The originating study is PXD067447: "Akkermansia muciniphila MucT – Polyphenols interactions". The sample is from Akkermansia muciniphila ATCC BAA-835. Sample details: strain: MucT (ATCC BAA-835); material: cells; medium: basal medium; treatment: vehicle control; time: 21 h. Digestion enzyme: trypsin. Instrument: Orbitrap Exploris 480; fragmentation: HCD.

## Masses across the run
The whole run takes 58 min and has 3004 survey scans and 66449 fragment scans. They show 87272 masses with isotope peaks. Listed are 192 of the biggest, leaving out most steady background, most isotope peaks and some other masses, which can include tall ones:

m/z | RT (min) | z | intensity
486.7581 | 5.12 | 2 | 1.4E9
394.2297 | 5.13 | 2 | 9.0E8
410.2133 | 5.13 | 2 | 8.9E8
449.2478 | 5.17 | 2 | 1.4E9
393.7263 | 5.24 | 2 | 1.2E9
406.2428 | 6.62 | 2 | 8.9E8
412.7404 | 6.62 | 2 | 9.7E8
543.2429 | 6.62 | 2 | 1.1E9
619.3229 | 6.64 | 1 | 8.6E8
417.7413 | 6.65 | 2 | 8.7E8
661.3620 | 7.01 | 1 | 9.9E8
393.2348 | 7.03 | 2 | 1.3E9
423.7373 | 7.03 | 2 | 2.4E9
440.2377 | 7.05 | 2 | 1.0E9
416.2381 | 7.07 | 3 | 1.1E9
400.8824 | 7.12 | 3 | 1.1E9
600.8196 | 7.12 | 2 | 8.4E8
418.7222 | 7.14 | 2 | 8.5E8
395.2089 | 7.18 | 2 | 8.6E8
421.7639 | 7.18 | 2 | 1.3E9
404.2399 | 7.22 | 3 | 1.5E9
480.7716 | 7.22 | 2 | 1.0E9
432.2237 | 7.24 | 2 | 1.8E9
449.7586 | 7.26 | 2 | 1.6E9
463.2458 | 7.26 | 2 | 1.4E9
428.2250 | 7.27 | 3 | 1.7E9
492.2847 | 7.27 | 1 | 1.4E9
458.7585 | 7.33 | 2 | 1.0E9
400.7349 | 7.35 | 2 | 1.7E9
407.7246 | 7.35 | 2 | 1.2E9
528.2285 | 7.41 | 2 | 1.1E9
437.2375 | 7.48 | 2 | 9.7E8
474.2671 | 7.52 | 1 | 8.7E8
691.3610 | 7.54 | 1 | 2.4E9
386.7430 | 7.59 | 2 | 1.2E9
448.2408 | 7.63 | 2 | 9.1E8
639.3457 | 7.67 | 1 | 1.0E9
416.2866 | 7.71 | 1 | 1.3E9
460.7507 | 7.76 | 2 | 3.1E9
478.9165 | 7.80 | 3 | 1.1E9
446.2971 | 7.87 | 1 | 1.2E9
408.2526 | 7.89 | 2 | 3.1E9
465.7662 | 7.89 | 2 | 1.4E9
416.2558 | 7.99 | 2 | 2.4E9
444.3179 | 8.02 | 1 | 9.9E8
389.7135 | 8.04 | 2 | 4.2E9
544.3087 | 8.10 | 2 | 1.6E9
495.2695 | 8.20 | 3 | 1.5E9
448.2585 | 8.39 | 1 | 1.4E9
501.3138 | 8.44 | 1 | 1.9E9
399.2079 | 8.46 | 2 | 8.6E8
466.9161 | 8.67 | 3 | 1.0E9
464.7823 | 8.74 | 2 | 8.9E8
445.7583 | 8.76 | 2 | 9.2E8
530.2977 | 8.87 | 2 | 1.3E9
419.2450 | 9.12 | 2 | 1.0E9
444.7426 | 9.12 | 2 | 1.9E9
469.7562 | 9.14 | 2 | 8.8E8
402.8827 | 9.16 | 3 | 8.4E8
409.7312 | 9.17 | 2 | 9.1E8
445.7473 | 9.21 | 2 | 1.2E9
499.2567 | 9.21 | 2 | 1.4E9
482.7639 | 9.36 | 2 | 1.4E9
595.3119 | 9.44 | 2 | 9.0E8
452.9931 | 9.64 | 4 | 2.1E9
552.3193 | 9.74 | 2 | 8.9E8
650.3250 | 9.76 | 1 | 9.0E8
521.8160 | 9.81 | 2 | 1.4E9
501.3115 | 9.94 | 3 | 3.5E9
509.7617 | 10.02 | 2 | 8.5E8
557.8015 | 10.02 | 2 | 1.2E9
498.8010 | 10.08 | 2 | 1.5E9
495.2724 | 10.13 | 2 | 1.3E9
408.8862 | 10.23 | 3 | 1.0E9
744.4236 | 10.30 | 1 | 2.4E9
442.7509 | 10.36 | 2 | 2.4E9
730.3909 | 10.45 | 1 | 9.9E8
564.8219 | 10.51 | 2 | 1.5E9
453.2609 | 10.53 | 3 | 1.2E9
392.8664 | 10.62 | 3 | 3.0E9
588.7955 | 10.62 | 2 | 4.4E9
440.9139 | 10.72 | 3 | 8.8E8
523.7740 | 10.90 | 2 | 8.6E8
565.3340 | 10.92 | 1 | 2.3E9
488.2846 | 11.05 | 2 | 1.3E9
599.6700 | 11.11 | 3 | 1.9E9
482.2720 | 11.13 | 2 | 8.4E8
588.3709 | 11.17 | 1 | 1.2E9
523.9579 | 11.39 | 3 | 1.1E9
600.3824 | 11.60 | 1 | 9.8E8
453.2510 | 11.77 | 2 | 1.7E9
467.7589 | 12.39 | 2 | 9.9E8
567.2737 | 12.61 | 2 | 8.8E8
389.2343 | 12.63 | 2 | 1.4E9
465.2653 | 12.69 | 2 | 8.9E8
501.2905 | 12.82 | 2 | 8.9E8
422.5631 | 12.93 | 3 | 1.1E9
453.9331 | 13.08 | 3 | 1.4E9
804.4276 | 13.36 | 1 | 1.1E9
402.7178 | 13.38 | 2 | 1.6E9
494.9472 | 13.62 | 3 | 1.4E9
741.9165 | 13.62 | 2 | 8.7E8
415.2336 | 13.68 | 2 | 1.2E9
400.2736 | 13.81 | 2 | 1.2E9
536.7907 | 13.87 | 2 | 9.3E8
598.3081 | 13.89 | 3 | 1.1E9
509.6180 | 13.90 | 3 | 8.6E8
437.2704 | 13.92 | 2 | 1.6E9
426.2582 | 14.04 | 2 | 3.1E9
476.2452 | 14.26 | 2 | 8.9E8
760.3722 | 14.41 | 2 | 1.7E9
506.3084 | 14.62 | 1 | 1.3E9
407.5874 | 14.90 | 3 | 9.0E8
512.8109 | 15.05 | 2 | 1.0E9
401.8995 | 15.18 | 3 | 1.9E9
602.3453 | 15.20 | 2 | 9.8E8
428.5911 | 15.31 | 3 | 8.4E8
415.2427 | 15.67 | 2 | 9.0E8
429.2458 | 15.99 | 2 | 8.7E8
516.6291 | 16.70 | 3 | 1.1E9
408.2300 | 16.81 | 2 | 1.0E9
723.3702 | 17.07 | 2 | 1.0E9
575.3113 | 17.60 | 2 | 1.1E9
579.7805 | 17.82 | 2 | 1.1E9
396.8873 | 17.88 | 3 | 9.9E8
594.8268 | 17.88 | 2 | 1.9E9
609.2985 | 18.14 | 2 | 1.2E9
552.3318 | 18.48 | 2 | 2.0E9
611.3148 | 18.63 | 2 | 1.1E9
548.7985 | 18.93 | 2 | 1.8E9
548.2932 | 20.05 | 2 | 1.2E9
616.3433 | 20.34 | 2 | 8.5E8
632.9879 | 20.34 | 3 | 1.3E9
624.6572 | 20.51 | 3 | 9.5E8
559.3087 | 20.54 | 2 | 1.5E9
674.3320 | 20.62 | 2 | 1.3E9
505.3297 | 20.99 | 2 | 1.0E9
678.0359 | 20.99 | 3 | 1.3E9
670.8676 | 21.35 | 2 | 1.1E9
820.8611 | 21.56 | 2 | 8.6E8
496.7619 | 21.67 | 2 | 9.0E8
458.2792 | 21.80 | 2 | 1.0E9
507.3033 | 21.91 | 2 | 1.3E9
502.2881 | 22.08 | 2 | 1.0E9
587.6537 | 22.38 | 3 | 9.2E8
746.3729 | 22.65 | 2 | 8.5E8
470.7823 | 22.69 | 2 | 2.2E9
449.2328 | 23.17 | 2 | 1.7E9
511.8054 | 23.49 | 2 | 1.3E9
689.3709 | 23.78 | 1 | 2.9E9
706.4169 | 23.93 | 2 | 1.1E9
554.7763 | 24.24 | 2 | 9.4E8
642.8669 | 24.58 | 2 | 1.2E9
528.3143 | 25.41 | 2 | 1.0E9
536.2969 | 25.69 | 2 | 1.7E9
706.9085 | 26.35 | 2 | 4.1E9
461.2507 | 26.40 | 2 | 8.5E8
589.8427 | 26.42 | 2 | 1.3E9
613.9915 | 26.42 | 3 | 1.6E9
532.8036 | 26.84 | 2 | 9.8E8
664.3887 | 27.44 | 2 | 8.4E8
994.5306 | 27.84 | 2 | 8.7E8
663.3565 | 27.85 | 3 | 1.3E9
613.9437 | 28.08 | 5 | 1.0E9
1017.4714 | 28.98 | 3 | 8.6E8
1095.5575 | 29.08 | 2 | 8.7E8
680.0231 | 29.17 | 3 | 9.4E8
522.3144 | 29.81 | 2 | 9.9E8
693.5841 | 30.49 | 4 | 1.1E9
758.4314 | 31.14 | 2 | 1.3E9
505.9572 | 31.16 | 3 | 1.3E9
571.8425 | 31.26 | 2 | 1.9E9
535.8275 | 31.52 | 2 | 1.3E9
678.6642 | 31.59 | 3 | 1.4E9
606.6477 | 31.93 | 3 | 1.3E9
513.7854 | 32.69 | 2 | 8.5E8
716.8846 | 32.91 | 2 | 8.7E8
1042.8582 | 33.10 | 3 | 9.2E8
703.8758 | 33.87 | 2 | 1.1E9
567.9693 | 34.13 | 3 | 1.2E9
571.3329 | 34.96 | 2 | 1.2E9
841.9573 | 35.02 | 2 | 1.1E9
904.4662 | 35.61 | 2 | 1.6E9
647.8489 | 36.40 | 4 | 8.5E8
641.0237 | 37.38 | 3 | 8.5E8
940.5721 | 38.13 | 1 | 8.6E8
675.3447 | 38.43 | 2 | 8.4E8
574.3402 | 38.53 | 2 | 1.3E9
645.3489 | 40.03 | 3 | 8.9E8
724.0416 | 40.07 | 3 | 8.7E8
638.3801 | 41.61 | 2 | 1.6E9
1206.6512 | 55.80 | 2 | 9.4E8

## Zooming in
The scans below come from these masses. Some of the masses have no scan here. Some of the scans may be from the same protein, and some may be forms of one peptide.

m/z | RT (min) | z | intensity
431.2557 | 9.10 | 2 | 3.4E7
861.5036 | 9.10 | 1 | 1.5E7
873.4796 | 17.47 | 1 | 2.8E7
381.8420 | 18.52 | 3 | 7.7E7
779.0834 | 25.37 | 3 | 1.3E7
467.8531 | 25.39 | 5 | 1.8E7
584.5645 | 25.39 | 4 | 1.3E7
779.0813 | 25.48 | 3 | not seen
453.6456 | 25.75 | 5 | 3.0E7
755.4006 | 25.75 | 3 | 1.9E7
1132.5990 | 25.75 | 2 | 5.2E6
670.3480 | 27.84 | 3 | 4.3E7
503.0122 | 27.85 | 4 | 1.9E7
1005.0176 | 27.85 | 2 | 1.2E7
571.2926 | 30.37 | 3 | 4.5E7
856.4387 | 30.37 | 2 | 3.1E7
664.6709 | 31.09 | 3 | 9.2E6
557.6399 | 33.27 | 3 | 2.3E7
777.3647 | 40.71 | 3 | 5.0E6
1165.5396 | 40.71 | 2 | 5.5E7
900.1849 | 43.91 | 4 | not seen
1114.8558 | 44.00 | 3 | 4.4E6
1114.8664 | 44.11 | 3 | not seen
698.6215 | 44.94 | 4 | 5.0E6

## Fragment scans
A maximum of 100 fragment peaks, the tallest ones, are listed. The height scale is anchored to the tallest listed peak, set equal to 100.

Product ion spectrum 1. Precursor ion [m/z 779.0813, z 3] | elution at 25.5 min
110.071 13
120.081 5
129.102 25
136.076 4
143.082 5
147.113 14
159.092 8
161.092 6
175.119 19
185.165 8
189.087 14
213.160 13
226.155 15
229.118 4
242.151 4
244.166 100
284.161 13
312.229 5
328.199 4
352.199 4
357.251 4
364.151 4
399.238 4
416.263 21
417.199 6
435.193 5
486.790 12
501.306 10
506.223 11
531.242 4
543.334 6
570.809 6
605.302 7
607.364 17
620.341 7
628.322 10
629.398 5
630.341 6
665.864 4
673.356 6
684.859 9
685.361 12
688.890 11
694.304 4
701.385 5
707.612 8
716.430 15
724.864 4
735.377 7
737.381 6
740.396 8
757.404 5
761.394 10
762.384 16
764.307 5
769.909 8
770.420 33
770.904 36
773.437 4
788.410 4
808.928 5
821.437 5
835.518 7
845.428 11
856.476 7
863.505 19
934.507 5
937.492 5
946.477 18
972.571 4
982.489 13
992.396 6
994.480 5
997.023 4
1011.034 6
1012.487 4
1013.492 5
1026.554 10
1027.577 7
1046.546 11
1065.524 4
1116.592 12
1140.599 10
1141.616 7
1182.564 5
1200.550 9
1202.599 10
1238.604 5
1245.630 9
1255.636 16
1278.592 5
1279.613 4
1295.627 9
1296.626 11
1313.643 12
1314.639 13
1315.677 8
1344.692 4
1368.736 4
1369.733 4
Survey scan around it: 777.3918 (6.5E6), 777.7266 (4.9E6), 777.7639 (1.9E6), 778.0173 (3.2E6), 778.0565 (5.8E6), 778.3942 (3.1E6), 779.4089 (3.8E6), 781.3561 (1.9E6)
Top candidate: no confident match

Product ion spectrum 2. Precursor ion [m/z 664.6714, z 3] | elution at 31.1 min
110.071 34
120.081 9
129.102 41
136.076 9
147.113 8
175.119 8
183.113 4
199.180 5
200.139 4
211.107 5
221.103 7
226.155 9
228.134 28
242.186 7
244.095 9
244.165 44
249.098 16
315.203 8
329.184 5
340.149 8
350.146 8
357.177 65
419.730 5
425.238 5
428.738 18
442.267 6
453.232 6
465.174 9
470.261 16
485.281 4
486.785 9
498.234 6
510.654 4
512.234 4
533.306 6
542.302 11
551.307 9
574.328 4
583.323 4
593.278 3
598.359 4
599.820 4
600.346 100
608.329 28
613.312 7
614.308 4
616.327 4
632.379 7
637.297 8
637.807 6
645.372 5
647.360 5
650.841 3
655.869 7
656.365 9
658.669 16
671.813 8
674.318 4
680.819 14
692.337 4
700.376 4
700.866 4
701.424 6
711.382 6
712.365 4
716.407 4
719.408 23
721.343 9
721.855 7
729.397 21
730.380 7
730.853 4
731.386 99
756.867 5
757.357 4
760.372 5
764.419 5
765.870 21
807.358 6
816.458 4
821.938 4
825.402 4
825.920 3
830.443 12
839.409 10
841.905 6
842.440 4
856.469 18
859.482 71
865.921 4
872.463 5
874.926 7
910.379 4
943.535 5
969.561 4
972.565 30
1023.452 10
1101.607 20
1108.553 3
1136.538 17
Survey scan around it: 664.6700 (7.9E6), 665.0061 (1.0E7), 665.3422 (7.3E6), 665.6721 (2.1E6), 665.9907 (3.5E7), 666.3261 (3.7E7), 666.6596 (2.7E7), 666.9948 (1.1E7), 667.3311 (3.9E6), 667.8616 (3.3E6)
Top candidate: [Gln->pyro-Glu]-QHTDKVDCLLHSVAFAPK, probability 99%
From: Enoyl-[acyl-carrier-protein] reductase [NADH] (Amuc_1642, B2UM18)
Ions assigned: 147.113: y1, 244.165: y2, 315.203: y3, 533.306: y5, 632.379: y6, 719.408: y7, 856.469: y8, 428.738: y8^2+, 969.561: y9, 485.281: y9^2+, 650.841: y12^2+, 700.376: y13^2+, 764.419: y14^2+, 821.938: y15^2+, 872.463: y16^2+, 249.098: b2, 350.146: b3, 465.174: b4, 593.278: b5, 692.337: b6, 807.358: b7, 910.379: b8, 1023.452: b9, 512.234: b9^2+, 1136.538: b10, 637.297: b11^2+, 680.819: b12^2+, 765.870: b14^2+, 839.409: b15^2+, 874.926: b16^2+, 129.102: y1-H2O, 226.155: y2-H2O, 419.730: y8-H2O^2+, 674.318: b6-H2O, 671.813: b12-H2O^2+, 721.343: b13-H2O^2+, 756.867: b14-H2O^2+, 757.357: b14-NH3^2+, 865.921: b16-H2O^2+, 221.103: a2, 1108.553: a10, 658.669: precursor-H2O^3+, 110.071: imm(H), 120.081: imm(F)

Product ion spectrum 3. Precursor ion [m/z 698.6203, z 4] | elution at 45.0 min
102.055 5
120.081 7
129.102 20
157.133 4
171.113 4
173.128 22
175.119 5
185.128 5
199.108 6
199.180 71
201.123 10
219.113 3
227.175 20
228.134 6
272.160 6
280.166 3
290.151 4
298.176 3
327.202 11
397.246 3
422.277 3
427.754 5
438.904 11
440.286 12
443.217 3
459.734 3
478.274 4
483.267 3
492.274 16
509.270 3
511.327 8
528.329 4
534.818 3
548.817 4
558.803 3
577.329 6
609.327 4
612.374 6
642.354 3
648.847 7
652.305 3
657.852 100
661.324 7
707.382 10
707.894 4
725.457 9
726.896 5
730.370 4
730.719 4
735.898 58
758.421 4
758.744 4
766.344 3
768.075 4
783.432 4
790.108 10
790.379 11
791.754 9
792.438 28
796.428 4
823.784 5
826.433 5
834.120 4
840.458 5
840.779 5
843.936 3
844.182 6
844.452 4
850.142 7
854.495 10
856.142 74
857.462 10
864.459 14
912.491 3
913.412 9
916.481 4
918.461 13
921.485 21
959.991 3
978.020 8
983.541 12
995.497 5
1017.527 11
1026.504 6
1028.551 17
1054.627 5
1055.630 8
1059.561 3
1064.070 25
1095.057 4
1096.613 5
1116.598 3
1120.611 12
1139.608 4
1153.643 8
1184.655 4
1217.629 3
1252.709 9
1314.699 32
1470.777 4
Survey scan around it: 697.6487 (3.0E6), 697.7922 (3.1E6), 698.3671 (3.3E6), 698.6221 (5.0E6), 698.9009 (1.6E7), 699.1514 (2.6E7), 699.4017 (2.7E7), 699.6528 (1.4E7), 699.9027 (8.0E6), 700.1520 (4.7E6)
Top candidate: SIAFAIAKAWHEAGAKLIFNYQGER, probability 90%
From: Enoyl-[acyl-carrier-protein] reductase [NADH] (Amuc_1642, B2UM18)
Ions assigned: 175.119: y1, 652.305: y5, 766.344: y6, 913.412: y7, 1026.504: y8, 959.991: y16^2+, 995.497: y17^2+, 1059.561: y18^2+, 1095.057: y19^2+, 730.370: y19^3+, 768.075: y20^3+, 791.754: y21^3+, 840.779: y22^3+, 864.459: y23^3+, 201.123: b2, 272.160: b3, 173.128: a2, 102.055: imm(E), 120.081: imm(F)
Likely also present: LIPTKIATLEELGVPTVVKEFAHMR (4+, m/z 698.90): 227.175: b2, 443.217: y3, 661.324: y5, 918.461: y7, 1017.527: y8, 1116.598: y9, 1314.699: y11

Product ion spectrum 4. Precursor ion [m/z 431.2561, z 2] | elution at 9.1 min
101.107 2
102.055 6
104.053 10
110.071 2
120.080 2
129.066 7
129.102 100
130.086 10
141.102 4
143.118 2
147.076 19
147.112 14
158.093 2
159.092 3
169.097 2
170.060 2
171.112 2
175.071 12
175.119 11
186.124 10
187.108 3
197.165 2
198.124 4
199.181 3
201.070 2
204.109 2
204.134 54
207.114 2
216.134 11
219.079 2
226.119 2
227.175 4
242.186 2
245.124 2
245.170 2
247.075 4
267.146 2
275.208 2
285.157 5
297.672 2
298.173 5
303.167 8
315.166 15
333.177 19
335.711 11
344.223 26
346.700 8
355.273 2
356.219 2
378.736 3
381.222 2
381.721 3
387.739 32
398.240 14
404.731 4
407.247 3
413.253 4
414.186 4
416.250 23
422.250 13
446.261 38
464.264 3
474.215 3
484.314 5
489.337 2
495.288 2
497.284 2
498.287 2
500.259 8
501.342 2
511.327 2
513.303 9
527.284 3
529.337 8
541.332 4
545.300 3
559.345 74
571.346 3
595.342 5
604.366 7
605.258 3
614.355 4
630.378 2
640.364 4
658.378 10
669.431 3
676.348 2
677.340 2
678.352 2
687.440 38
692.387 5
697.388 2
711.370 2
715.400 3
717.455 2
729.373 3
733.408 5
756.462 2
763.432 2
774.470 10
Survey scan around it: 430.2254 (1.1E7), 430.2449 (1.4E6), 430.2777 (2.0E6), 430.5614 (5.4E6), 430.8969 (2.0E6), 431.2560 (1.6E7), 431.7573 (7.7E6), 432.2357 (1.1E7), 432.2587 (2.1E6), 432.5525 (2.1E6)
Top candidate: SSKLLEGK, probability 99%
From: Enoyl-[acyl-carrier-protein] reductase [NADH] (Amuc_1642, B2UM18)
Ions assigned: 147.112: y1, 204.134: y2, 333.177: y3, 446.261: y4, 559.345: y5, 687.440: y6, 344.223: y6^2+, 774.470: y7, 387.739: y7^2+, 175.071: b2, 303.167: b3, 416.250: b4, 529.337: b5, 658.378: b6, 715.400: b7, 129.102: y1-H2O, 130.086: y1-NH3, 186.124: y2-H2O, 187.108: y2-NH3, 315.166: y3-H2O, 541.332: y5-H2O, 669.431: y6-H2O, 335.711: y6-NH3^2+, 756.462: y7-H2O, 378.736: y7-H2O^2+, 285.157: b3-H2O, 398.240: b4-H2O, 511.327: b5-H2O, 640.364: b6-H2O, 697.388: b7-H2O, 147.076: a2, 501.342: a5, 630.378: a6, 422.250: precursor-H2O^2+, 198.124: internal-SK-H2O, 199.181: internal-LL-CO, 216.134: internal-SK, 227.175: internal-LL, 242.186: internal-KL, 355.273: internal-KLL, 356.219: internal-LLE, 484.314: internal-KLLE, 101.107: imm(K), 102.055: imm(E)

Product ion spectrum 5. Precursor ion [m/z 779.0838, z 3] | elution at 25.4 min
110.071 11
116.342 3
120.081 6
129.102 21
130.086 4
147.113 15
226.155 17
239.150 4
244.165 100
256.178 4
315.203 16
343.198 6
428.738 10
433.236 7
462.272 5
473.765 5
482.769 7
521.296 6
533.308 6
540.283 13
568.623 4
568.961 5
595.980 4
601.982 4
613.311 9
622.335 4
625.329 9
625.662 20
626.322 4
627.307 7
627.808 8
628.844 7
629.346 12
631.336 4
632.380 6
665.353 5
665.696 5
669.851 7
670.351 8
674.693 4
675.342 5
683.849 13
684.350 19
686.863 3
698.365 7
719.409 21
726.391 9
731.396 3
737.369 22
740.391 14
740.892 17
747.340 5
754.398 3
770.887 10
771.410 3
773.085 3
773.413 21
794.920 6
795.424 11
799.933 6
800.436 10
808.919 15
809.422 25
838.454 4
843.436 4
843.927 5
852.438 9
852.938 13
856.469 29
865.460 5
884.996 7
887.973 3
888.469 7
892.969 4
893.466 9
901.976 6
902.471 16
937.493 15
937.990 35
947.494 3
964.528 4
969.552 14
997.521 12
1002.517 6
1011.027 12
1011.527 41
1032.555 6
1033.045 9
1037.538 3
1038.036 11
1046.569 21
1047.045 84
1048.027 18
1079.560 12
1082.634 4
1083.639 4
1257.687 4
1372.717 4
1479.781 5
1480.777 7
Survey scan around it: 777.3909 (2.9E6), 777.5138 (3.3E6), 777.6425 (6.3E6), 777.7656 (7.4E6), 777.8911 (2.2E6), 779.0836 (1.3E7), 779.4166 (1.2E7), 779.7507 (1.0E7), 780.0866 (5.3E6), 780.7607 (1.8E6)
Compared with scan 2, this peptide measures about 343.24 Da heavier. The peaks in common include scan 2's y2, y3, y5, y6, y7, y8, y8^2+ and y9. Shifted by that mass, divided by the ion's charge: scan 2's b9^2+ to 683.849 (b11^2+ here), b10 to 1479.781 (b12 here), b11^2+ to 808.919 (b13^2+ here), b12^2+ to 852.438 (b14^2+ here), b14^2+ to 937.493 (b16^2+ here).
Top candidate: VRQHTDKVDC[Propionamide]LLHSVAFAPK, probability 90%
From: Enoyl-[acyl-carrier-protein] reductase [NADH] (Amuc_1642, B2UM18)
Ions assigned: 147.113: y1, 244.165: y2, 315.203: y3, 462.272: y4, 533.308: y5, 632.380: y6, 719.409: y7, 856.469: y8, 428.738: y8^2+, 969.552: y9, 1082.634: y10, 628.844: y11^2+, 799.933: y14^2+, 256.178: b2, 521.296: b4, 737.369: b6, 865.460: b7, 433.236: b7^2+, 964.528: b8, 482.769: b8^2+, 1079.560: b9, 540.283: b9^2+, 627.307: b10^2+, 683.849: b11^2+, 1479.781: b12, 740.391: b12^2+, 808.919: b13^2+, 852.438: b14^2+, 901.976: b15^2+, 937.493: b16^2+, 1011.027: b17^2+, 129.102: y1-H2O, 130.086: y1-NH3, 226.155: y2-H2O, 838.454: y8-H2O, 239.150: b2-NH3, 120.081: b2-NH3^2+, 473.765: b8-H2O^2+, 843.436: b14-H2O^2+, 843.927: b14-NH3^2+, 892.969: b15-H2O^2+, 893.466: b15-NH3^2+, 1002.517: b17-NH3^2+, 1037.538: b18-H2O^2+, 1038.036: b18-NH3^2+, 773.085: precursor-H2O^3+, 773.413: precursor-NH3^3+, 343.198: internal-DKV, 110.071: imm(H), 627.808: b10^2+ isotope, 684.350: b11^2+ isotope, 740.892: b12^2+ isotope, 800.436: y14^2+ isotope, 809.422: b13^2+ isotope, 852.938: b14^2+ isotope, 1083.639: y10 isotope, 1480.777: b12 isotope

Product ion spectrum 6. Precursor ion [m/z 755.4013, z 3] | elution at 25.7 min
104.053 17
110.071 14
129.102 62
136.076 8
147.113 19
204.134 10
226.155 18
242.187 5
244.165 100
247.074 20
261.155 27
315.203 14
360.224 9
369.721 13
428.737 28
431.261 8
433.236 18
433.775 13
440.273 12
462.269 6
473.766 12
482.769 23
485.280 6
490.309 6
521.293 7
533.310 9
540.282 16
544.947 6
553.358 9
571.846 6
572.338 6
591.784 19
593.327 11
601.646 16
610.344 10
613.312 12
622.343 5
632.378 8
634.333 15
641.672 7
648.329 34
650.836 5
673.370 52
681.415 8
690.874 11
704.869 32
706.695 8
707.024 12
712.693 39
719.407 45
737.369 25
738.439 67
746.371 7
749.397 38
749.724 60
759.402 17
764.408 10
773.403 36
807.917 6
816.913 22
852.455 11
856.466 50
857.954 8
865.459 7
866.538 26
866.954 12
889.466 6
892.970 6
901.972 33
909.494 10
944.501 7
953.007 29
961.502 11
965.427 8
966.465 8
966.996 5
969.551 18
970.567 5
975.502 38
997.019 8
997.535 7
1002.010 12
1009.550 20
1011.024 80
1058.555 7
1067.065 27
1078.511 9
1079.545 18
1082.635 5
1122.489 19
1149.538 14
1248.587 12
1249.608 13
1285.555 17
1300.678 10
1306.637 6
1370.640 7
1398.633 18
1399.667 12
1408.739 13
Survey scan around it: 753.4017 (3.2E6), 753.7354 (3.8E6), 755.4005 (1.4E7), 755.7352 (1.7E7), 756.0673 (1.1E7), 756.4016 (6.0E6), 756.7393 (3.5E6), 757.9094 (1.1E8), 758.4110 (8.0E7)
Compared with scan 5, this peptide measures about 71.05 Da lighter. The peaks in common include that scan's y4, y5, y6, y7, y8, y8^2+, y9 and y10. Moved by the same mass, divided by the ion's charge: that scan's b10^2+ to 591.784, b11^2+ to 648.329, b12 to 1408.739, b12^2+ to 704.869, b13^2+ to 773.403.
Top candidate: VRQHTDKVDCLLHSVAFAPK, probability 99%
From: Enoyl-[acyl-carrier-protein] reductase [NADH] (Amuc_1642, B2UM18)
Ions assigned: 147.113: y1, 244.165: y2, 315.203: y3, 462.269: y4, 533.310: y5, 632.378: y6, 719.407: y7, 856.466: y8, 428.737: y8^2+, 969.551: y9, 485.280: y9^2+, 1082.635: y10, 593.327: y11^2+, 1300.678: y12, 650.836: y12^2+, 764.408: y14^2+, 521.293: b4, 261.155: b4^2+, 622.343: b5, 737.369: b6, 865.459: b7, 433.236: b7^2+, 482.769: b8^2+, 1079.545: b9, 540.282: b9^2+, 591.784: b10^2+, 648.329: b11^2+, 1408.739: b12, 704.869: b12^2+, 773.403: b13^2+, 816.913: b14^2+, 901.972: b16^2+, 975.502: b17^2+, 1011.024: b18^2+, 129.102: y1-H2O, 226.155: y2-H2O, 473.766: b8-H2O^2+, 807.917: b14-H2O^2+, 892.970: b16-H2O^2+, 966.996: b17-NH3^2+, 1002.010: b18-H2O^2+, 749.397: precursor-H2O^3+, 749.724: precursor-NH3^3+, 110.071: imm(H)

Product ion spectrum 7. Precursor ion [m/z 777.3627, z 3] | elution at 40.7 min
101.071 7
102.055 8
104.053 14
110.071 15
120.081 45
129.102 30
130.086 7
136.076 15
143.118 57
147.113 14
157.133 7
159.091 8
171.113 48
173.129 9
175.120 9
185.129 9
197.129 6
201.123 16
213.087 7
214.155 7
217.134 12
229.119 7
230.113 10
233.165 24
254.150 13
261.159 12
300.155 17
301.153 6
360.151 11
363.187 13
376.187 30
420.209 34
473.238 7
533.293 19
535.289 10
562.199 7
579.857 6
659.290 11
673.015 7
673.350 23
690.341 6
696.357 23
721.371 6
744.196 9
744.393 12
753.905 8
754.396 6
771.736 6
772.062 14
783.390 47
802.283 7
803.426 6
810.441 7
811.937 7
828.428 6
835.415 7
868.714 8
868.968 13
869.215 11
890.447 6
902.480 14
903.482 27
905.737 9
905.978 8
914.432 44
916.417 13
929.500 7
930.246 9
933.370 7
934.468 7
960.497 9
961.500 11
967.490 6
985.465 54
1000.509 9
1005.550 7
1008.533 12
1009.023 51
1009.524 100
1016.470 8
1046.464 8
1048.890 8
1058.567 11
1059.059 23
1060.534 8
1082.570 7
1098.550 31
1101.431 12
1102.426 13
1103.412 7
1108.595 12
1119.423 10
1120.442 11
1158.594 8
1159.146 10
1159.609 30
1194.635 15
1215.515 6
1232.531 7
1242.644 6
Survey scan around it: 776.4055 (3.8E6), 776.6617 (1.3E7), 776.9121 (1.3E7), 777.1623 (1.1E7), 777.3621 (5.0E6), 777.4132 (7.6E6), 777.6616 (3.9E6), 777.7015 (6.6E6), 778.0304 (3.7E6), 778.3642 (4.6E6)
Top candidate: AVEPMMSDNGSILAMSYLGSEK, probability 99%
From: Enoyl-[acyl-carrier-protein] reductase [NADH] (Amuc_1642, B2UM18)
Ions assigned: 147.113: y1, 363.187: y3, 420.209: y4, 533.293: y5, 696.357: y6, 783.390: y7, 914.432: y8, 985.465: y9, 1098.550: y10, 171.113: b2, 300.155: b3, 659.290: b6, 1232.531: b12, 129.102: y1-H2O, 130.086: y1-NH3, 1101.431: b11-H2O, 1102.426: b11-NH3, 143.118: a2, 562.199: internal-PMMSD, 102.055: imm(E), 104.053: imm(M), 136.076: imm(Y)

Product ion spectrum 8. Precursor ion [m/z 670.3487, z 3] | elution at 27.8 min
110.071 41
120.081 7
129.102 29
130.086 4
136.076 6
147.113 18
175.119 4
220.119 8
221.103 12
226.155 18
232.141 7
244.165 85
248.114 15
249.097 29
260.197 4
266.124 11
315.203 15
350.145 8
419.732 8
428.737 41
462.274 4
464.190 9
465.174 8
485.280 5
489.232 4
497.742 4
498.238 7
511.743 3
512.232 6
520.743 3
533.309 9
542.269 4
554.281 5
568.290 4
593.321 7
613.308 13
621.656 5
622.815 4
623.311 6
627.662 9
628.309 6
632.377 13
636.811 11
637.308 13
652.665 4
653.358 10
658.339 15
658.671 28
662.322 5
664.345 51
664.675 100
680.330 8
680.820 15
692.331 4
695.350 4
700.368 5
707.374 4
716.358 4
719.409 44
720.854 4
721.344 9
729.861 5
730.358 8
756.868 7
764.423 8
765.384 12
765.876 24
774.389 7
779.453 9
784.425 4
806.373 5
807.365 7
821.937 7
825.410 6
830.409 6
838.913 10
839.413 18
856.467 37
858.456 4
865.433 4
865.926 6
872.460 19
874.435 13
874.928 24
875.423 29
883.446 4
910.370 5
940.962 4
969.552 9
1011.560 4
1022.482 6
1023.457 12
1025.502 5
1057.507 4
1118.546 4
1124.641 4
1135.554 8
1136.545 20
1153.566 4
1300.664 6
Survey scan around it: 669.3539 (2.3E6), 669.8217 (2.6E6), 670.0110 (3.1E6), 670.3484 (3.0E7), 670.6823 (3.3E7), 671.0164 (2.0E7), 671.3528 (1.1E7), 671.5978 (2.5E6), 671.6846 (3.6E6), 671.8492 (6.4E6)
Against scan 2, the neutral mass is about 17.03 Da heavier. Recurring here: scan 2's y8, y8^2+, y9, y9^2+, y13^2+, y14^2+, y15^2+ and y16^2+. Shifted by that mass, divided by the ion's charge: that scan's b2 to 266.124, b9^2+ to 520.743, b10 to 1153.566, b14^2+ to 774.389, b16^2+ to 883.446.
Top candidate: QHTDKVDCLLHSVAFAPK, probability 99%
From: Enoyl-[acyl-carrier-protein] reductase [NADH] (Amuc_1642, B2UM18)
Ions assigned: 147.113: y1, 244.165: y2, 315.203: y3, 462.274: y4, 533.309: y5, 632.377: y6, 719.409: y7, 856.467: y8, 428.737: y8^2+, 969.552: y9, 485.280: y9^2+, 593.321: y11^2+, 1300.664: y12, 700.368: y13^2+, 764.423: y14^2+, 821.937: y15^2+, 872.460: y16^2+, 627.662: y17^3+, 266.124: b2, 520.743: b9^2+, 1153.566: b10, 774.389: b14^2+, 883.446: b16^2+, 129.102: y1-H2O, 130.086: y1-NH3, 226.155: y2-H2O, 419.732: y8-H2O^2+, 248.114: b2-H2O, 249.097: b2-NH3, 350.145: b3-NH3, 464.190: b4-H2O, 465.174: b4-NH3, 692.331: b6-NH3, 806.373: b7-H2O, 807.365: b7-NH3, 910.370: b8-NH3, 1022.482: b9-H2O, 1023.457: b9-NH3, 511.743: b9-H2O^2+, 512.232: b9-NH3^2+, 1135.554: b10-H2O, 1136.545: b10-NH3, 636.811: b11-H2O^2+, 637.308: b11-NH3^2+, 680.330: b12-H2O^2+, 680.820: b12-NH3^2+, 729.861: b13-H2O^2+, 730.358: b13-NH3^2+, 765.384: b14-H2O^2+, 765.876: b14-NH3^2+, 838.913: b15-H2O^2+, 839.413: b15-NH3^2+, 874.435: b16-H2O^2+, 874.928: b16-NH3^2+, 664.345: precursor-H2O^3+, 664.675: precursor-NH3^3+, 110.071: imm(H), 120.081: imm(F), 875.423: b16-NH3^2+ isotope

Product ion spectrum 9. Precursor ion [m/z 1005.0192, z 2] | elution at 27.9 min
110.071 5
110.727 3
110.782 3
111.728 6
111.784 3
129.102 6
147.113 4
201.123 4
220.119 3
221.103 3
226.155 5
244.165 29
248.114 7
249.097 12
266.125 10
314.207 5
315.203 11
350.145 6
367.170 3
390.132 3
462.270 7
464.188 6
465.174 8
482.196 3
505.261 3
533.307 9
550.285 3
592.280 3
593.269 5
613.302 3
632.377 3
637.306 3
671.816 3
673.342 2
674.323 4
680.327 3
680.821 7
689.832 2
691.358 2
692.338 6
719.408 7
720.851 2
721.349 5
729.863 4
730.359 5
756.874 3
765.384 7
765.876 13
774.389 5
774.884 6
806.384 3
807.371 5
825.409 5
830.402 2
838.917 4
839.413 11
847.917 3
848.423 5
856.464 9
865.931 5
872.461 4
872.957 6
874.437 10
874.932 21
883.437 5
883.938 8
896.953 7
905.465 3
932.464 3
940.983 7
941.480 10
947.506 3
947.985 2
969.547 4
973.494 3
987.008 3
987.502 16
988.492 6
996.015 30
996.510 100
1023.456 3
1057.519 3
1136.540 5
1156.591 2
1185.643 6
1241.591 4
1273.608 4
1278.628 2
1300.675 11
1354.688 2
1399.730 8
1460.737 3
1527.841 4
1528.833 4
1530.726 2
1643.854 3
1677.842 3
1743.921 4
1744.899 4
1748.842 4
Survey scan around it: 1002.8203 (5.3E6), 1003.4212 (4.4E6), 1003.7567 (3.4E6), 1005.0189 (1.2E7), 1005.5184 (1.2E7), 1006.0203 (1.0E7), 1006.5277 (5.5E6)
The same neutral mass as scan 8, in a different charge state and at about the same time. Shared peaks include that scan's y4, y5, y6, y7, y8, y9, y12 and y16^2+.
Top candidate: QHTDKVDCLLHSVAFAPK, probability 99%
From: Enoyl-[acyl-carrier-protein] reductase [NADH] (Amuc_1642, B2UM18)
Ions assigned: 147.113: y1, 244.165: y2, 315.203: y3, 462.270: y4, 533.307: y5, 632.377: y6, 719.408: y7, 856.464: y8, 969.547: y9, 1185.643: y11, 1300.675: y12, 1399.730: y13, 1527.841: y14, 1743.921: y16, 872.461: y16^2+, 940.983: y17^2+, 266.125: b2, 367.170: b3, 482.196: b4, 774.389: b14^2+, 847.917: b15^2+, 883.437: b16^2+, 129.102: y1-H2O, 226.155: y2-H2O, 932.464: y17-NH3^2+, 248.114: b2-H2O, 249.097: b2-NH3, 350.145: b3-NH3, 464.188: b4-H2O, 465.174: b4-NH3, 592.280: b5-H2O, 593.269: b5-NH3, 691.358: b6-H2O, 692.338: b6-NH3, 806.384: b7-H2O, 807.371: b7-NH3, 1023.456: b9-NH3, 1136.540: b10-NH3, 1273.608: b11-NH3, 637.306: b11-NH3^2+, 680.327: b12-H2O^2+, 680.821: b12-NH3^2+, 729.863: b13-H2O^2+, 730.359: b13-NH3^2+, 1530.726: b14-NH3, 765.384: b14-H2O^2+, 765.876: b14-NH3^2+, 838.917: b15-H2O^2+, 839.413: b15-NH3^2+, 1748.842: b16-NH3, 874.437: b16-H2O^2+, 874.932: b16-NH3^2+, 996.015: precursor-H2O^2+, 996.510: precursor-NH3^2+, 110.071: imm(H), 774.884: b14^2+ isotope, 848.423: b15^2+ isotope, 872.957: y16^2+ isotope, 883.938: b16^2+ isotope, 941.480: y17^2+ isotope, 1528.833: y14 isotope

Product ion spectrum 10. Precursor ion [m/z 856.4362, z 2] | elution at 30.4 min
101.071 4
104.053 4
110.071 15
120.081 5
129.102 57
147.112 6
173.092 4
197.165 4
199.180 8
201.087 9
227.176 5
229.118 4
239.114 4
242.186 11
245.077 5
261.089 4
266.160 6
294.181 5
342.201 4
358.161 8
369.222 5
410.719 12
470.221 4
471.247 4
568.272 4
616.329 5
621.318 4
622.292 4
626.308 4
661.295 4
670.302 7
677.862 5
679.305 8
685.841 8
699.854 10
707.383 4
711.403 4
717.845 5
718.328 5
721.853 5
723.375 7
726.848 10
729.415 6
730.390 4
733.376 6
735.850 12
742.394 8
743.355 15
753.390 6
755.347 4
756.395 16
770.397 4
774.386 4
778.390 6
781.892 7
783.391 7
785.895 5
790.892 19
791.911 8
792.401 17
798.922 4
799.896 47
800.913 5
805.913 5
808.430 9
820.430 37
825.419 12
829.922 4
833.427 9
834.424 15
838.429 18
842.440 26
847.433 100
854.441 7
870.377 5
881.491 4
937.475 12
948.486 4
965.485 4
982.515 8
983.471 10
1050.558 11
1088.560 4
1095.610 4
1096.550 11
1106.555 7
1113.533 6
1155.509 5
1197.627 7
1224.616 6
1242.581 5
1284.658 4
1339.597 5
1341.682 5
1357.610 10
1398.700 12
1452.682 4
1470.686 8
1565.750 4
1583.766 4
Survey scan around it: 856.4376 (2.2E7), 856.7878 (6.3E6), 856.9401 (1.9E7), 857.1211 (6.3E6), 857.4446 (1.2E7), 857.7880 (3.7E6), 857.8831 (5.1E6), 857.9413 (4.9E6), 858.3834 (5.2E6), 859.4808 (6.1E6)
Top candidate: EALGGSFLETGREAFK, probability 99%
From: Enoyl-[acyl-carrier-protein] reductase [NADH] (Amuc_1642, B2UM18)
Ions assigned: 147.112: y1, 294.181: y2, 707.383: y6, 808.430: y7, 937.475: y8, 1050.558: y9, 1197.627: y10, 1284.658: y11, 1341.682: y12, 1398.700: y13, 699.854: y13^2+, 756.395: y14^2+, 791.911: y15^2+, 201.087: b2, 1565.750: b15, 783.391: b15^2+, 129.102: y1-H2O, 173.092: a2, 847.433: precursor-H2O^2+, 120.081: imm(F)
Likely also present: LGAPATVTIPLDQNAGTQPPEQPRP (3+, m/z 856.79): 369.222: y3, 711.403: b8, 723.375: y6, 820.430: y7, 948.486: y8, 1106.555: y10

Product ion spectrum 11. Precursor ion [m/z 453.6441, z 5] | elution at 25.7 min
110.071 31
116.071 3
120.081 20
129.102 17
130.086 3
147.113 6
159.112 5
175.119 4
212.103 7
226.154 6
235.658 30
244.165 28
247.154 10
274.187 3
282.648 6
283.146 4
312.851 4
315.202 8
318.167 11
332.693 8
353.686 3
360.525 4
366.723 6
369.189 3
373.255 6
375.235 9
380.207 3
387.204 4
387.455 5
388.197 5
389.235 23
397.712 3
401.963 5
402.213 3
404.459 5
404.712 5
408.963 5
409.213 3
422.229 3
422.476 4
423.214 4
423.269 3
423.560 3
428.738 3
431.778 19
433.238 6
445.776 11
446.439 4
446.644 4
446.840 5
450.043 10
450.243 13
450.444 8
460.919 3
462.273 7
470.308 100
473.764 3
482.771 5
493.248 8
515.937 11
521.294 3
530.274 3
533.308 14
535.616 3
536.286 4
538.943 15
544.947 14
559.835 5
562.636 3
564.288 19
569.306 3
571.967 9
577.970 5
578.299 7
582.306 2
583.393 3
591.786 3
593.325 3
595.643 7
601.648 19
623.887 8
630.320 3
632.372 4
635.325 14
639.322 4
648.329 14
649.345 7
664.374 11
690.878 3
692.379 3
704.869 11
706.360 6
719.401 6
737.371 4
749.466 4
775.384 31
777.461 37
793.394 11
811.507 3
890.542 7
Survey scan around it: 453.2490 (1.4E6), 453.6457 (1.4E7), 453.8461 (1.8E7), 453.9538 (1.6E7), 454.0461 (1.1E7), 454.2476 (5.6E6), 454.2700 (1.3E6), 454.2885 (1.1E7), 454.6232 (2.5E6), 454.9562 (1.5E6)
Same neutral mass as scan 6, at another charge and at about the same time. Recurring here: scan 6's y2, y3, y4, y5, y6, y7, y8^2+ and y11^2+.
Top candidate: VRQHTDKVDCLLHSVAFAPK, probability 99%
From: Enoyl-[acyl-carrier-protein] reductase [NADH] (Amuc_1642, B2UM18)
Ions assigned: 147.113: y1, 244.165: y2, 315.202: y3, 462.273: y4, 533.308: y5, 632.372: y6, 719.401: y7, 428.738: y8^2+, 593.325: y11^2+, 521.294: b4, 737.371: b6, 369.189: b6^2+, 433.238: b7^2+, 482.771: b8^2+, 360.525: b9^3+, 591.786: b10^2+, 648.329: b11^2+, 704.869: b12^2+, 515.937: b13^3+, 544.947: b14^3+, 577.970: b15^3+, 601.648: b16^3+, 129.102: y1-H2O, 130.086: y1-NH3, 226.154: y2-H2O, 120.081: b2-NH3^2+, 473.764: b8-H2O^2+, 639.322: b11-H2O^2+, 450.043: precursor-H2O^5+, 450.243: precursor-NH3^5+, 387.204: internal-AFAP, 422.229: internal-RQH, 110.071: imm(H), 450.444: precursor-NH3^5+ isotope, 578.299: b15^3+ isotope
Likely also present: LKGHLDLIPVVR (3+, m/z 453.95): 175.119: y1, 274.187: y2, 373.255: y3, 470.308: y4, 583.393: y5, 664.374: b6, 777.461: b7, 811.507: y7, 890.542: b8

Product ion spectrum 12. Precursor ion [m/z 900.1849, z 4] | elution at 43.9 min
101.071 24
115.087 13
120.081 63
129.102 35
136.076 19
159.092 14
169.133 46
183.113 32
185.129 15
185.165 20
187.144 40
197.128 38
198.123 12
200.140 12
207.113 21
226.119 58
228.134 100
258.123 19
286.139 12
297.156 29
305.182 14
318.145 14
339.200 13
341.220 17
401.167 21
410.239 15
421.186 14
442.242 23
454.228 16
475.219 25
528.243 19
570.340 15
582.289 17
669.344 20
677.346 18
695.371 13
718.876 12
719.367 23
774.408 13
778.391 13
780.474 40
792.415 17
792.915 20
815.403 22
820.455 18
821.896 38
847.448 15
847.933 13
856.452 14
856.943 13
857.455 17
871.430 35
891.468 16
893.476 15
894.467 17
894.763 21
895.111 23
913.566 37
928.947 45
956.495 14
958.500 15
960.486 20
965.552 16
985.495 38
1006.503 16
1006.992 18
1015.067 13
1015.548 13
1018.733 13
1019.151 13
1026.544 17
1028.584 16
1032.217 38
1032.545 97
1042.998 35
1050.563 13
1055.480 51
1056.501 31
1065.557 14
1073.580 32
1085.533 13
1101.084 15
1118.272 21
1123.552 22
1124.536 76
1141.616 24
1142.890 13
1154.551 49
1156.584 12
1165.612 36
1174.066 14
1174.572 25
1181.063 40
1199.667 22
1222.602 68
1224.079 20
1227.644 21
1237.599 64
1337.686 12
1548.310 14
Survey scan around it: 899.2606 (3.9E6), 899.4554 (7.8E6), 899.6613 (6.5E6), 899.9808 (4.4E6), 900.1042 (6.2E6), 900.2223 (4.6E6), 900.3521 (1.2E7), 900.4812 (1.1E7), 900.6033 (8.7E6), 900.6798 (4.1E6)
Top candidate: LIHENFGEDVPVYDLDVSSDESVNAFFERVR, probability 90%
From: Enoyl-[acyl-carrier-protein] reductase [NADH] (Amuc_1642, B2UM18)
Ions assigned: 677.346: y11^2+, 778.391: y13^2+, 821.896: y14^2+, 985.495: y17^2+, 1042.998: y18^2+, 1124.536: y19^2+, 1174.066: y20^2+, 1222.602: y21^2+, 815.403: y21^3+, 1055.480: b9, 528.243: b9^2+, 1154.551: b10, 871.430: b15^2+, 928.947: b16^2+, 1056.501: b19-H2O^2+, 401.167: internal-GEDV, 475.219: internal-PVYD, 120.081: imm(F), 136.076: imm(Y), 1174.572: y20^2+ isotope

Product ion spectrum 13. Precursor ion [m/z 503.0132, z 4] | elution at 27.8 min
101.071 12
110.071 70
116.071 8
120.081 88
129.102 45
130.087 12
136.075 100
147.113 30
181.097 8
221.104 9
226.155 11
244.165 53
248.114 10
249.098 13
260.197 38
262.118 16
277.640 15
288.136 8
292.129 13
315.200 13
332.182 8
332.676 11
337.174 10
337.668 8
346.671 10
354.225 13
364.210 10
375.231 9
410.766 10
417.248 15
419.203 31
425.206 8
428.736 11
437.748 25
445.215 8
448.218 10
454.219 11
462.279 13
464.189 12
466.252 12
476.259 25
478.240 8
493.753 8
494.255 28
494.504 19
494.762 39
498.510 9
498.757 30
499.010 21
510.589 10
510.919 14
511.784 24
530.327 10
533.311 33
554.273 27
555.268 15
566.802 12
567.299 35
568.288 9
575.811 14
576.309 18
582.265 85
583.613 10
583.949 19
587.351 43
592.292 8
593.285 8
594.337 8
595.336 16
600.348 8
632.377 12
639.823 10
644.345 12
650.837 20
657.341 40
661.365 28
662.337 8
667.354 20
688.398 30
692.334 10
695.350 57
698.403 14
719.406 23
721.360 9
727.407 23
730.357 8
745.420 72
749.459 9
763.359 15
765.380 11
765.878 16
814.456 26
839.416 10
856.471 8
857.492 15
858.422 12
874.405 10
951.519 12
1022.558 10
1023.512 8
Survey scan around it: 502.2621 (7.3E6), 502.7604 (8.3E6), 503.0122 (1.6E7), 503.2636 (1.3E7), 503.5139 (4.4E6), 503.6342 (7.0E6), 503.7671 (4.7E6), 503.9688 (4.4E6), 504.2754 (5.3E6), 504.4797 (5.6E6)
The same neutral mass as scan 9, at another charge and at about the same time. Shared peaks include that scan's y1, y2, y3, y4, y5, y6, y7 and y8.
Top candidate: QHTDKVDCLLHSVAFAPK, probability 99%
From: Enoyl-[acyl-carrier-protein] reductase [NADH] (Amuc_1642, B2UM18)
Ions assigned: 147.113: y1, 244.165: y2, 315.200: y3, 462.279: y4, 533.311: y5, 632.377: y6, 719.406: y7, 856.471: y8, 428.736: y8^2+, 650.837: y12^2+, 129.102: y1-H2O, 130.087: y1-NH3, 226.155: y2-H2O, 248.114: b2-H2O, 249.098: b2-NH3, 464.189: b4-H2O, 592.292: b5-H2O, 692.334: b6-NH3, 346.671: b6-NH3^2+, 568.288: b10-H2O^2+, 730.357: b13-NH3^2+, 765.380: b14-H2O^2+, 765.878: b14-NH3^2+, 839.416: b15-NH3^2+, 101.071: a1, 498.510: precursor-H2O^4+, 498.757: precursor-NH3^4+, 445.215: internal-DCLL, 110.071: imm(H), 120.081: imm(F), 499.010: precursor-NH3^4+ isotope

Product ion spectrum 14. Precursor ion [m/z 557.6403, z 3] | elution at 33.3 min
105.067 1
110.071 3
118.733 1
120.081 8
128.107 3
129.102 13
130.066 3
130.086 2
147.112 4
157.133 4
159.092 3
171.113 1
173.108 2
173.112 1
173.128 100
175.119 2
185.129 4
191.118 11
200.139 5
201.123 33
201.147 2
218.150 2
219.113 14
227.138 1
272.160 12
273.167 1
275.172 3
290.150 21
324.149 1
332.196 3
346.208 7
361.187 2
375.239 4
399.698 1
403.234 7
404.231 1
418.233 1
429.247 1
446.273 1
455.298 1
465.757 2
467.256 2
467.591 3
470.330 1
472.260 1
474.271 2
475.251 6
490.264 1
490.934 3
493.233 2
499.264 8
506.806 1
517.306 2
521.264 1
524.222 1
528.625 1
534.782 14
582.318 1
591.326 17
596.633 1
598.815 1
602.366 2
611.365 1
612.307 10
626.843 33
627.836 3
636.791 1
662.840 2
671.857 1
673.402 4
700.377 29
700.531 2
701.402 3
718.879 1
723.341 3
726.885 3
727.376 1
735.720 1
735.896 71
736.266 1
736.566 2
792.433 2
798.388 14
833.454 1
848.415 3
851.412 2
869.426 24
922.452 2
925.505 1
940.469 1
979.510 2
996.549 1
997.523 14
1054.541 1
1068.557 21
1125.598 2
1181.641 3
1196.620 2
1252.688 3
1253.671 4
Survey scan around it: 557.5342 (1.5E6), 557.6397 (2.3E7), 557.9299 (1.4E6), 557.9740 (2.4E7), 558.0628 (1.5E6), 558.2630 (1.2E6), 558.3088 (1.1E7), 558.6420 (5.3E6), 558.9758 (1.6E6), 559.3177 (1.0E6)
Compared with scan 3, this peptide measures about 1120.55 Da lighter. Recurring here: scan 3's b2 and b3. Shifted by that mass, divided by the ion's charge: scan 3's y19^2+ to 534.782 (y10^2+ here), y22^3+ to 467.256 (y13^3+ here), y23^3+ to 490.934 (y14^3+ here).
Top candidate: SIAFAIAKAWHEAGAK, probability 99%
From: Enoyl-[acyl-carrier-protein] reductase [NADH] (Amuc_1642, B2UM18)
Ions assigned: 147.112: y1, 218.150: y2, 275.172: y3, 346.208: y4, 475.251: y5, 612.307: y6, 798.388: y7, 399.698: y7^2+, 869.426: y8, 997.523: y9, 499.264: y9^2+, 1068.557: y10, 534.782: y10^2+, 1181.641: y11, 591.326: y11^2+, 1252.688: y12, 626.843: y12^2+, 700.377: y13^2+, 467.256: y13^3+, 735.896: y14^2+, 490.934: y14^3+, 792.433: y15^2+, 528.625: y15^3+, 201.123: b2, 272.160: b3, 490.264: b5, 727.376: b14^2+, 129.102: y1-H2O, 130.086: y1-NH3, 200.139: y2-H2O, 851.412: y8-H2O, 979.510: y9-H2O, 582.318: y11-H2O^2+, 726.885: y14-H2O^2+, 472.260: b5-H2O, 173.128: a2, 157.133: internal-IA-CO, 185.129: internal-IA, 191.118: internal-AF-CO, 219.113: internal-AF, 290.150: internal-AFA, 332.196: internal-IAF, 403.234: internal-IAFA, 524.222: internal-AWHE, 110.071: imm(H), 120.081: imm(F), 159.092: imm(W)

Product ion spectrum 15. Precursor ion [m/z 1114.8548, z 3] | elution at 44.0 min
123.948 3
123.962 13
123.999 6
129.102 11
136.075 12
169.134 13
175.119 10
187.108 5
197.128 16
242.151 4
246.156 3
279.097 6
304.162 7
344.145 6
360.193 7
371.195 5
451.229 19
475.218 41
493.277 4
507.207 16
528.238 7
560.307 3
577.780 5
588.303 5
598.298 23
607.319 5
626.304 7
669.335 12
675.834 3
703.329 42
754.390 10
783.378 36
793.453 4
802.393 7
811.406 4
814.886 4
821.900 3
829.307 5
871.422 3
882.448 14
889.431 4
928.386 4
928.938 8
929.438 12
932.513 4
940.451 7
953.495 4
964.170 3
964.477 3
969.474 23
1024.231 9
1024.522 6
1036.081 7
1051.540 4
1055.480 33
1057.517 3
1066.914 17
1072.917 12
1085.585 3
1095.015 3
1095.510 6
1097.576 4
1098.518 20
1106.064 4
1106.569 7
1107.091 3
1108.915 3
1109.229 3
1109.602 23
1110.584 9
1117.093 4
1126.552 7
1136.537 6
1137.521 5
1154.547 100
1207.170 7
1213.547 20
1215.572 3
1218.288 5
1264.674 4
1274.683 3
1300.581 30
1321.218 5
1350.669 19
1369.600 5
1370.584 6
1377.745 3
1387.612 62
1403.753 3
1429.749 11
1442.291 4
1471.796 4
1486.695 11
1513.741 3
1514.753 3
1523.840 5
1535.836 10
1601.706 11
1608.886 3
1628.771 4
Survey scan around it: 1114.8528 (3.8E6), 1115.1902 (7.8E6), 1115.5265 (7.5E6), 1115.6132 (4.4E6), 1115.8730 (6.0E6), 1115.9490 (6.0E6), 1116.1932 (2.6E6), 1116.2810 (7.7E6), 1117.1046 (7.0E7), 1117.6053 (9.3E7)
Against scan 12, this peptide measures about 255.17 Da lighter. The peaks in common include scan 12's b9, b9^2+, b10, b15^2+ and b16^2+. Shifted by that mass, divided by the ion's charge: that scan's y21^2+ to 1095.015 (y19^2+ here).
Top candidate: LIHENFGEDVPVYDLDVSSDESVNAFFER, probability 99%
From: Enoyl-[acyl-carrier-protein] reductase [NADH] (Amuc_1642, B2UM18)
Ions assigned: 175.119: y1, 304.162: y2, 451.229: y3, 598.298: y4, 669.335: y5, 783.378: y6, 882.448: y7, 969.474: y8, 1098.518: y9, 1213.547: y10, 1300.581: y11, 1387.612: y12, 1601.706: y14, 1095.015: y19^2+, 493.277: b4, 607.319: b5, 754.390: b6, 811.406: b7, 940.451: b8, 1055.480: b9, 528.238: b9^2+, 1154.547: b10, 577.780: b10^2+, 626.304: b11^2+, 1350.669: b12, 675.834: b12^2+, 1513.741: b13, 1628.771: b14, 814.886: b14^2+, 871.422: b15^2+, 928.938: b16^2+, 1369.600: y12-H2O, 1370.584: y12-NH3, 1136.537: b10-H2O, 1137.521: b10-NH3, 1126.552: a10, 169.134: internal-VP-CO, 187.108: internal-VS, 197.128: internal-VP, 279.097: internal-YD, 344.145: internal-EDV, 360.193: internal-PVY, 475.218: internal-PVYD, 507.207: internal-YDLD, 588.303: internal-PVYDL, 703.329: internal-PVYDLD, 136.075: imm(Y), 929.438: b16^2+ isotope, 1095.510: y19^2+ isotope, 1514.753: b13 isotope

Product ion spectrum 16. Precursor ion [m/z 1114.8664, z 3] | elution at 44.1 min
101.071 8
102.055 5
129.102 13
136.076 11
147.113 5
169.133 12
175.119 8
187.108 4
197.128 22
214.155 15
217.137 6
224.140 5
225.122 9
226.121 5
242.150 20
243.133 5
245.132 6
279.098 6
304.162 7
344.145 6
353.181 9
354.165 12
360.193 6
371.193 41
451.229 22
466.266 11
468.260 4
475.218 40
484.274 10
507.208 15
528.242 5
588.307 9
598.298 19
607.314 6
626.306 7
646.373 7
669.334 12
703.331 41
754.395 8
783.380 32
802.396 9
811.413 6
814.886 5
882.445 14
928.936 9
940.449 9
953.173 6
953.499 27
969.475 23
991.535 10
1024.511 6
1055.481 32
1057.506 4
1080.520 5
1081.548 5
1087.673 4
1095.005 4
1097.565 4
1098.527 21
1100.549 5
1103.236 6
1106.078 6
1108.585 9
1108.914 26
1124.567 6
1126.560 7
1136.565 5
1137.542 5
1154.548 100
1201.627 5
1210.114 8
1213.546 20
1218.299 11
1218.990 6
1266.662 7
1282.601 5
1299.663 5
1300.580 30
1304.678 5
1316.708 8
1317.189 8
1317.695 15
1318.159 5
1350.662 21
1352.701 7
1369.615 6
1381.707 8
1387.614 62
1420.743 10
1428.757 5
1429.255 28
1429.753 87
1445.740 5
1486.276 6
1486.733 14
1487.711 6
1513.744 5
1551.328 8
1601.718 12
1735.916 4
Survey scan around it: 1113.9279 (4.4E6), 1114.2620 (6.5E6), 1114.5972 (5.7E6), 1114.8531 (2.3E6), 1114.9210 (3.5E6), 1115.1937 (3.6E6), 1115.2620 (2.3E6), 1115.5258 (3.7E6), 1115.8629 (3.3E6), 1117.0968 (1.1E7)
The same precursor as scan 15 and at about the same time. Shared peaks include scan 15's y7, y8, y9, y10, y11, y12, y14 and y19^2+.
Top candidate: LIHENFGEDVPVYDLDVSSDESVNAFFER, probability 90%
From: Enoyl-[acyl-carrier-protein] reductase [NADH] (Amuc_1642, B2UM18)
Ions assigned: 175.119: y1, 304.162: y2, 451.229: y3, 226.121: y3^2+, 598.298: y4, 669.334: y5, 783.380: y6, 882.445: y7, 969.475: y8, 1098.527: y9, 1213.546: y10, 1300.580: y11, 1387.614: y12, 1601.718: y14, 1095.005: y19^2+, 607.314: b5, 754.395: b6, 811.413: b7, 940.449: b8, 1055.481: b9, 528.242: b9^2+, 1154.548: b10, 626.306: b11^2+, 1350.662: b12, 1513.744: b13, 814.886: b14^2+, 928.936: b16^2+, 1080.520: y9-H2O, 1369.615: y12-H2O, 1126.560: a10, 169.133: internal-VP-CO, 187.108: internal-VS, 197.128: internal-VP, 279.098: internal-YD, 344.145: internal-EDV, 360.193: internal-PVY, 475.218: internal-PVYD, 507.208: internal-YDLD, 588.307: internal-PVYDL, 703.331: internal-PVYDLD, 102.055: imm(E), 136.076: imm(Y)

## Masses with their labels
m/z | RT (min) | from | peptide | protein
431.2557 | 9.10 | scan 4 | SSKLLEGK | Enoyl-[acyl-carrier-protein] reductase [NADH] (B2UM18)
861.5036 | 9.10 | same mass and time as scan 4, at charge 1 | SSKLLEGK | Enoyl-[acyl-carrier-protein] reductase [NADH] (B2UM18)
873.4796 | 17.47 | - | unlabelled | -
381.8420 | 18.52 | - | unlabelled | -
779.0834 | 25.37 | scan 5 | VRQHTDKVDC[Propionamide]LLHSVAFAPK | Enoyl-[acyl-carrier-protein] reductase [NADH] (B2UM18)
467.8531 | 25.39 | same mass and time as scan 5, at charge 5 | VRQHTDKVDC[Propionamide]LLHSVAFAPK | Enoyl-[acyl-carrier-protein] reductase [NADH] (B2UM18)
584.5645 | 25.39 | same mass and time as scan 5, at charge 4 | VRQHTDKVDC[Propionamide]LLHSVAFAPK | Enoyl-[acyl-carrier-protein] reductase [NADH] (B2UM18)
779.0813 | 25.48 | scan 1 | unlabelled | -
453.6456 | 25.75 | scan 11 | VRQHTDKVDCLLHSVAFAPK | Enoyl-[acyl-carrier-protein] reductase [NADH] (B2UM18)
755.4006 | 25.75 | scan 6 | VRQHTDKVDCLLHSVAFAPK | Enoyl-[acyl-carrier-protein] reductase [NADH] (B2UM18)
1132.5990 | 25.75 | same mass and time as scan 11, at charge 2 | VRQHTDKVDCLLHSVAFAPK | Enoyl-[acyl-carrier-protein] reductase [NADH] (B2UM18)
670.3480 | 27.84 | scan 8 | QHTDKVDCLLHSVAFAPK | Enoyl-[acyl-carrier-protein] reductase [NADH] (B2UM18)
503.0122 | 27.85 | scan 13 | QHTDKVDCLLHSVAFAPK | Enoyl-[acyl-carrier-protein] reductase [NADH] (B2UM18)
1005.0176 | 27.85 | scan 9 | QHTDKVDCLLHSVAFAPK | Enoyl-[acyl-carrier-protein] reductase [NADH] (B2UM18)
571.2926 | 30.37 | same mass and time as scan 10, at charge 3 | EALGGSFLETGREAFK | Enoyl-[acyl-carrier-protein] reductase [NADH] (B2UM18)
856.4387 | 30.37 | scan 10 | EALGGSFLETGREAFK | Enoyl-[acyl-carrier-protein] reductase [NADH] (B2UM18)
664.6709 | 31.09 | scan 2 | [Gln->pyro-Glu]-QHTDKVDCLLHSVAFAPK | Enoyl-[acyl-carrier-protein] reductase [NADH] (B2UM18)
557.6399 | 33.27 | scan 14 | SIAFAIAKAWHEAGAK | Enoyl-[acyl-carrier-protein] reductase [NADH] (B2UM18)
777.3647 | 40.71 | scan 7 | AVEPMMSDNGSILAMSYLGSEK | Enoyl-[acyl-carrier-protein] reductase [NADH] (B2UM18)
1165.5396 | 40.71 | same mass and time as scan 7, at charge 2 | AVEPMMSDNGSILAMSYLGSEK | Enoyl-[acyl-carrier-protein] reductase [NADH] (B2UM18)
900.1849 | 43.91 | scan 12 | LIHENFGEDVPVYDLDVSSDESVNAFFERVR | Enoyl-[acyl-carrier-protein] reductase [NADH] (B2UM18)
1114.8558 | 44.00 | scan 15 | LIHENFGEDVPVYDLDVSSDESVNAFFER | Enoyl-[acyl-carrier-protein] reductase [NADH] (B2UM18)
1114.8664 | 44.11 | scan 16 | LIHENFGEDVPVYDLDVSSDESVNAFFER | Enoyl-[acyl-carrier-protein] reductase [NADH] (B2UM18)
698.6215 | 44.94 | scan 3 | SIAFAIAKAWHEAGAKLIFNYQGER | Enoyl-[acyl-carrier-protein] reductase [NADH] (B2UM18)

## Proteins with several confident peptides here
- Scans 2, 3, 4, 5, 6, 7, 8, 9, 10, 11, 12, 13, 14, 15 and 16: 9 peptides of Enoyl-[acyl-carrier-protein] reductase [NADH] (Amuc_1642, B2UM18). These scans cover residues 2-9, 21-45, 53-117 and 133-154 of its 260 residues.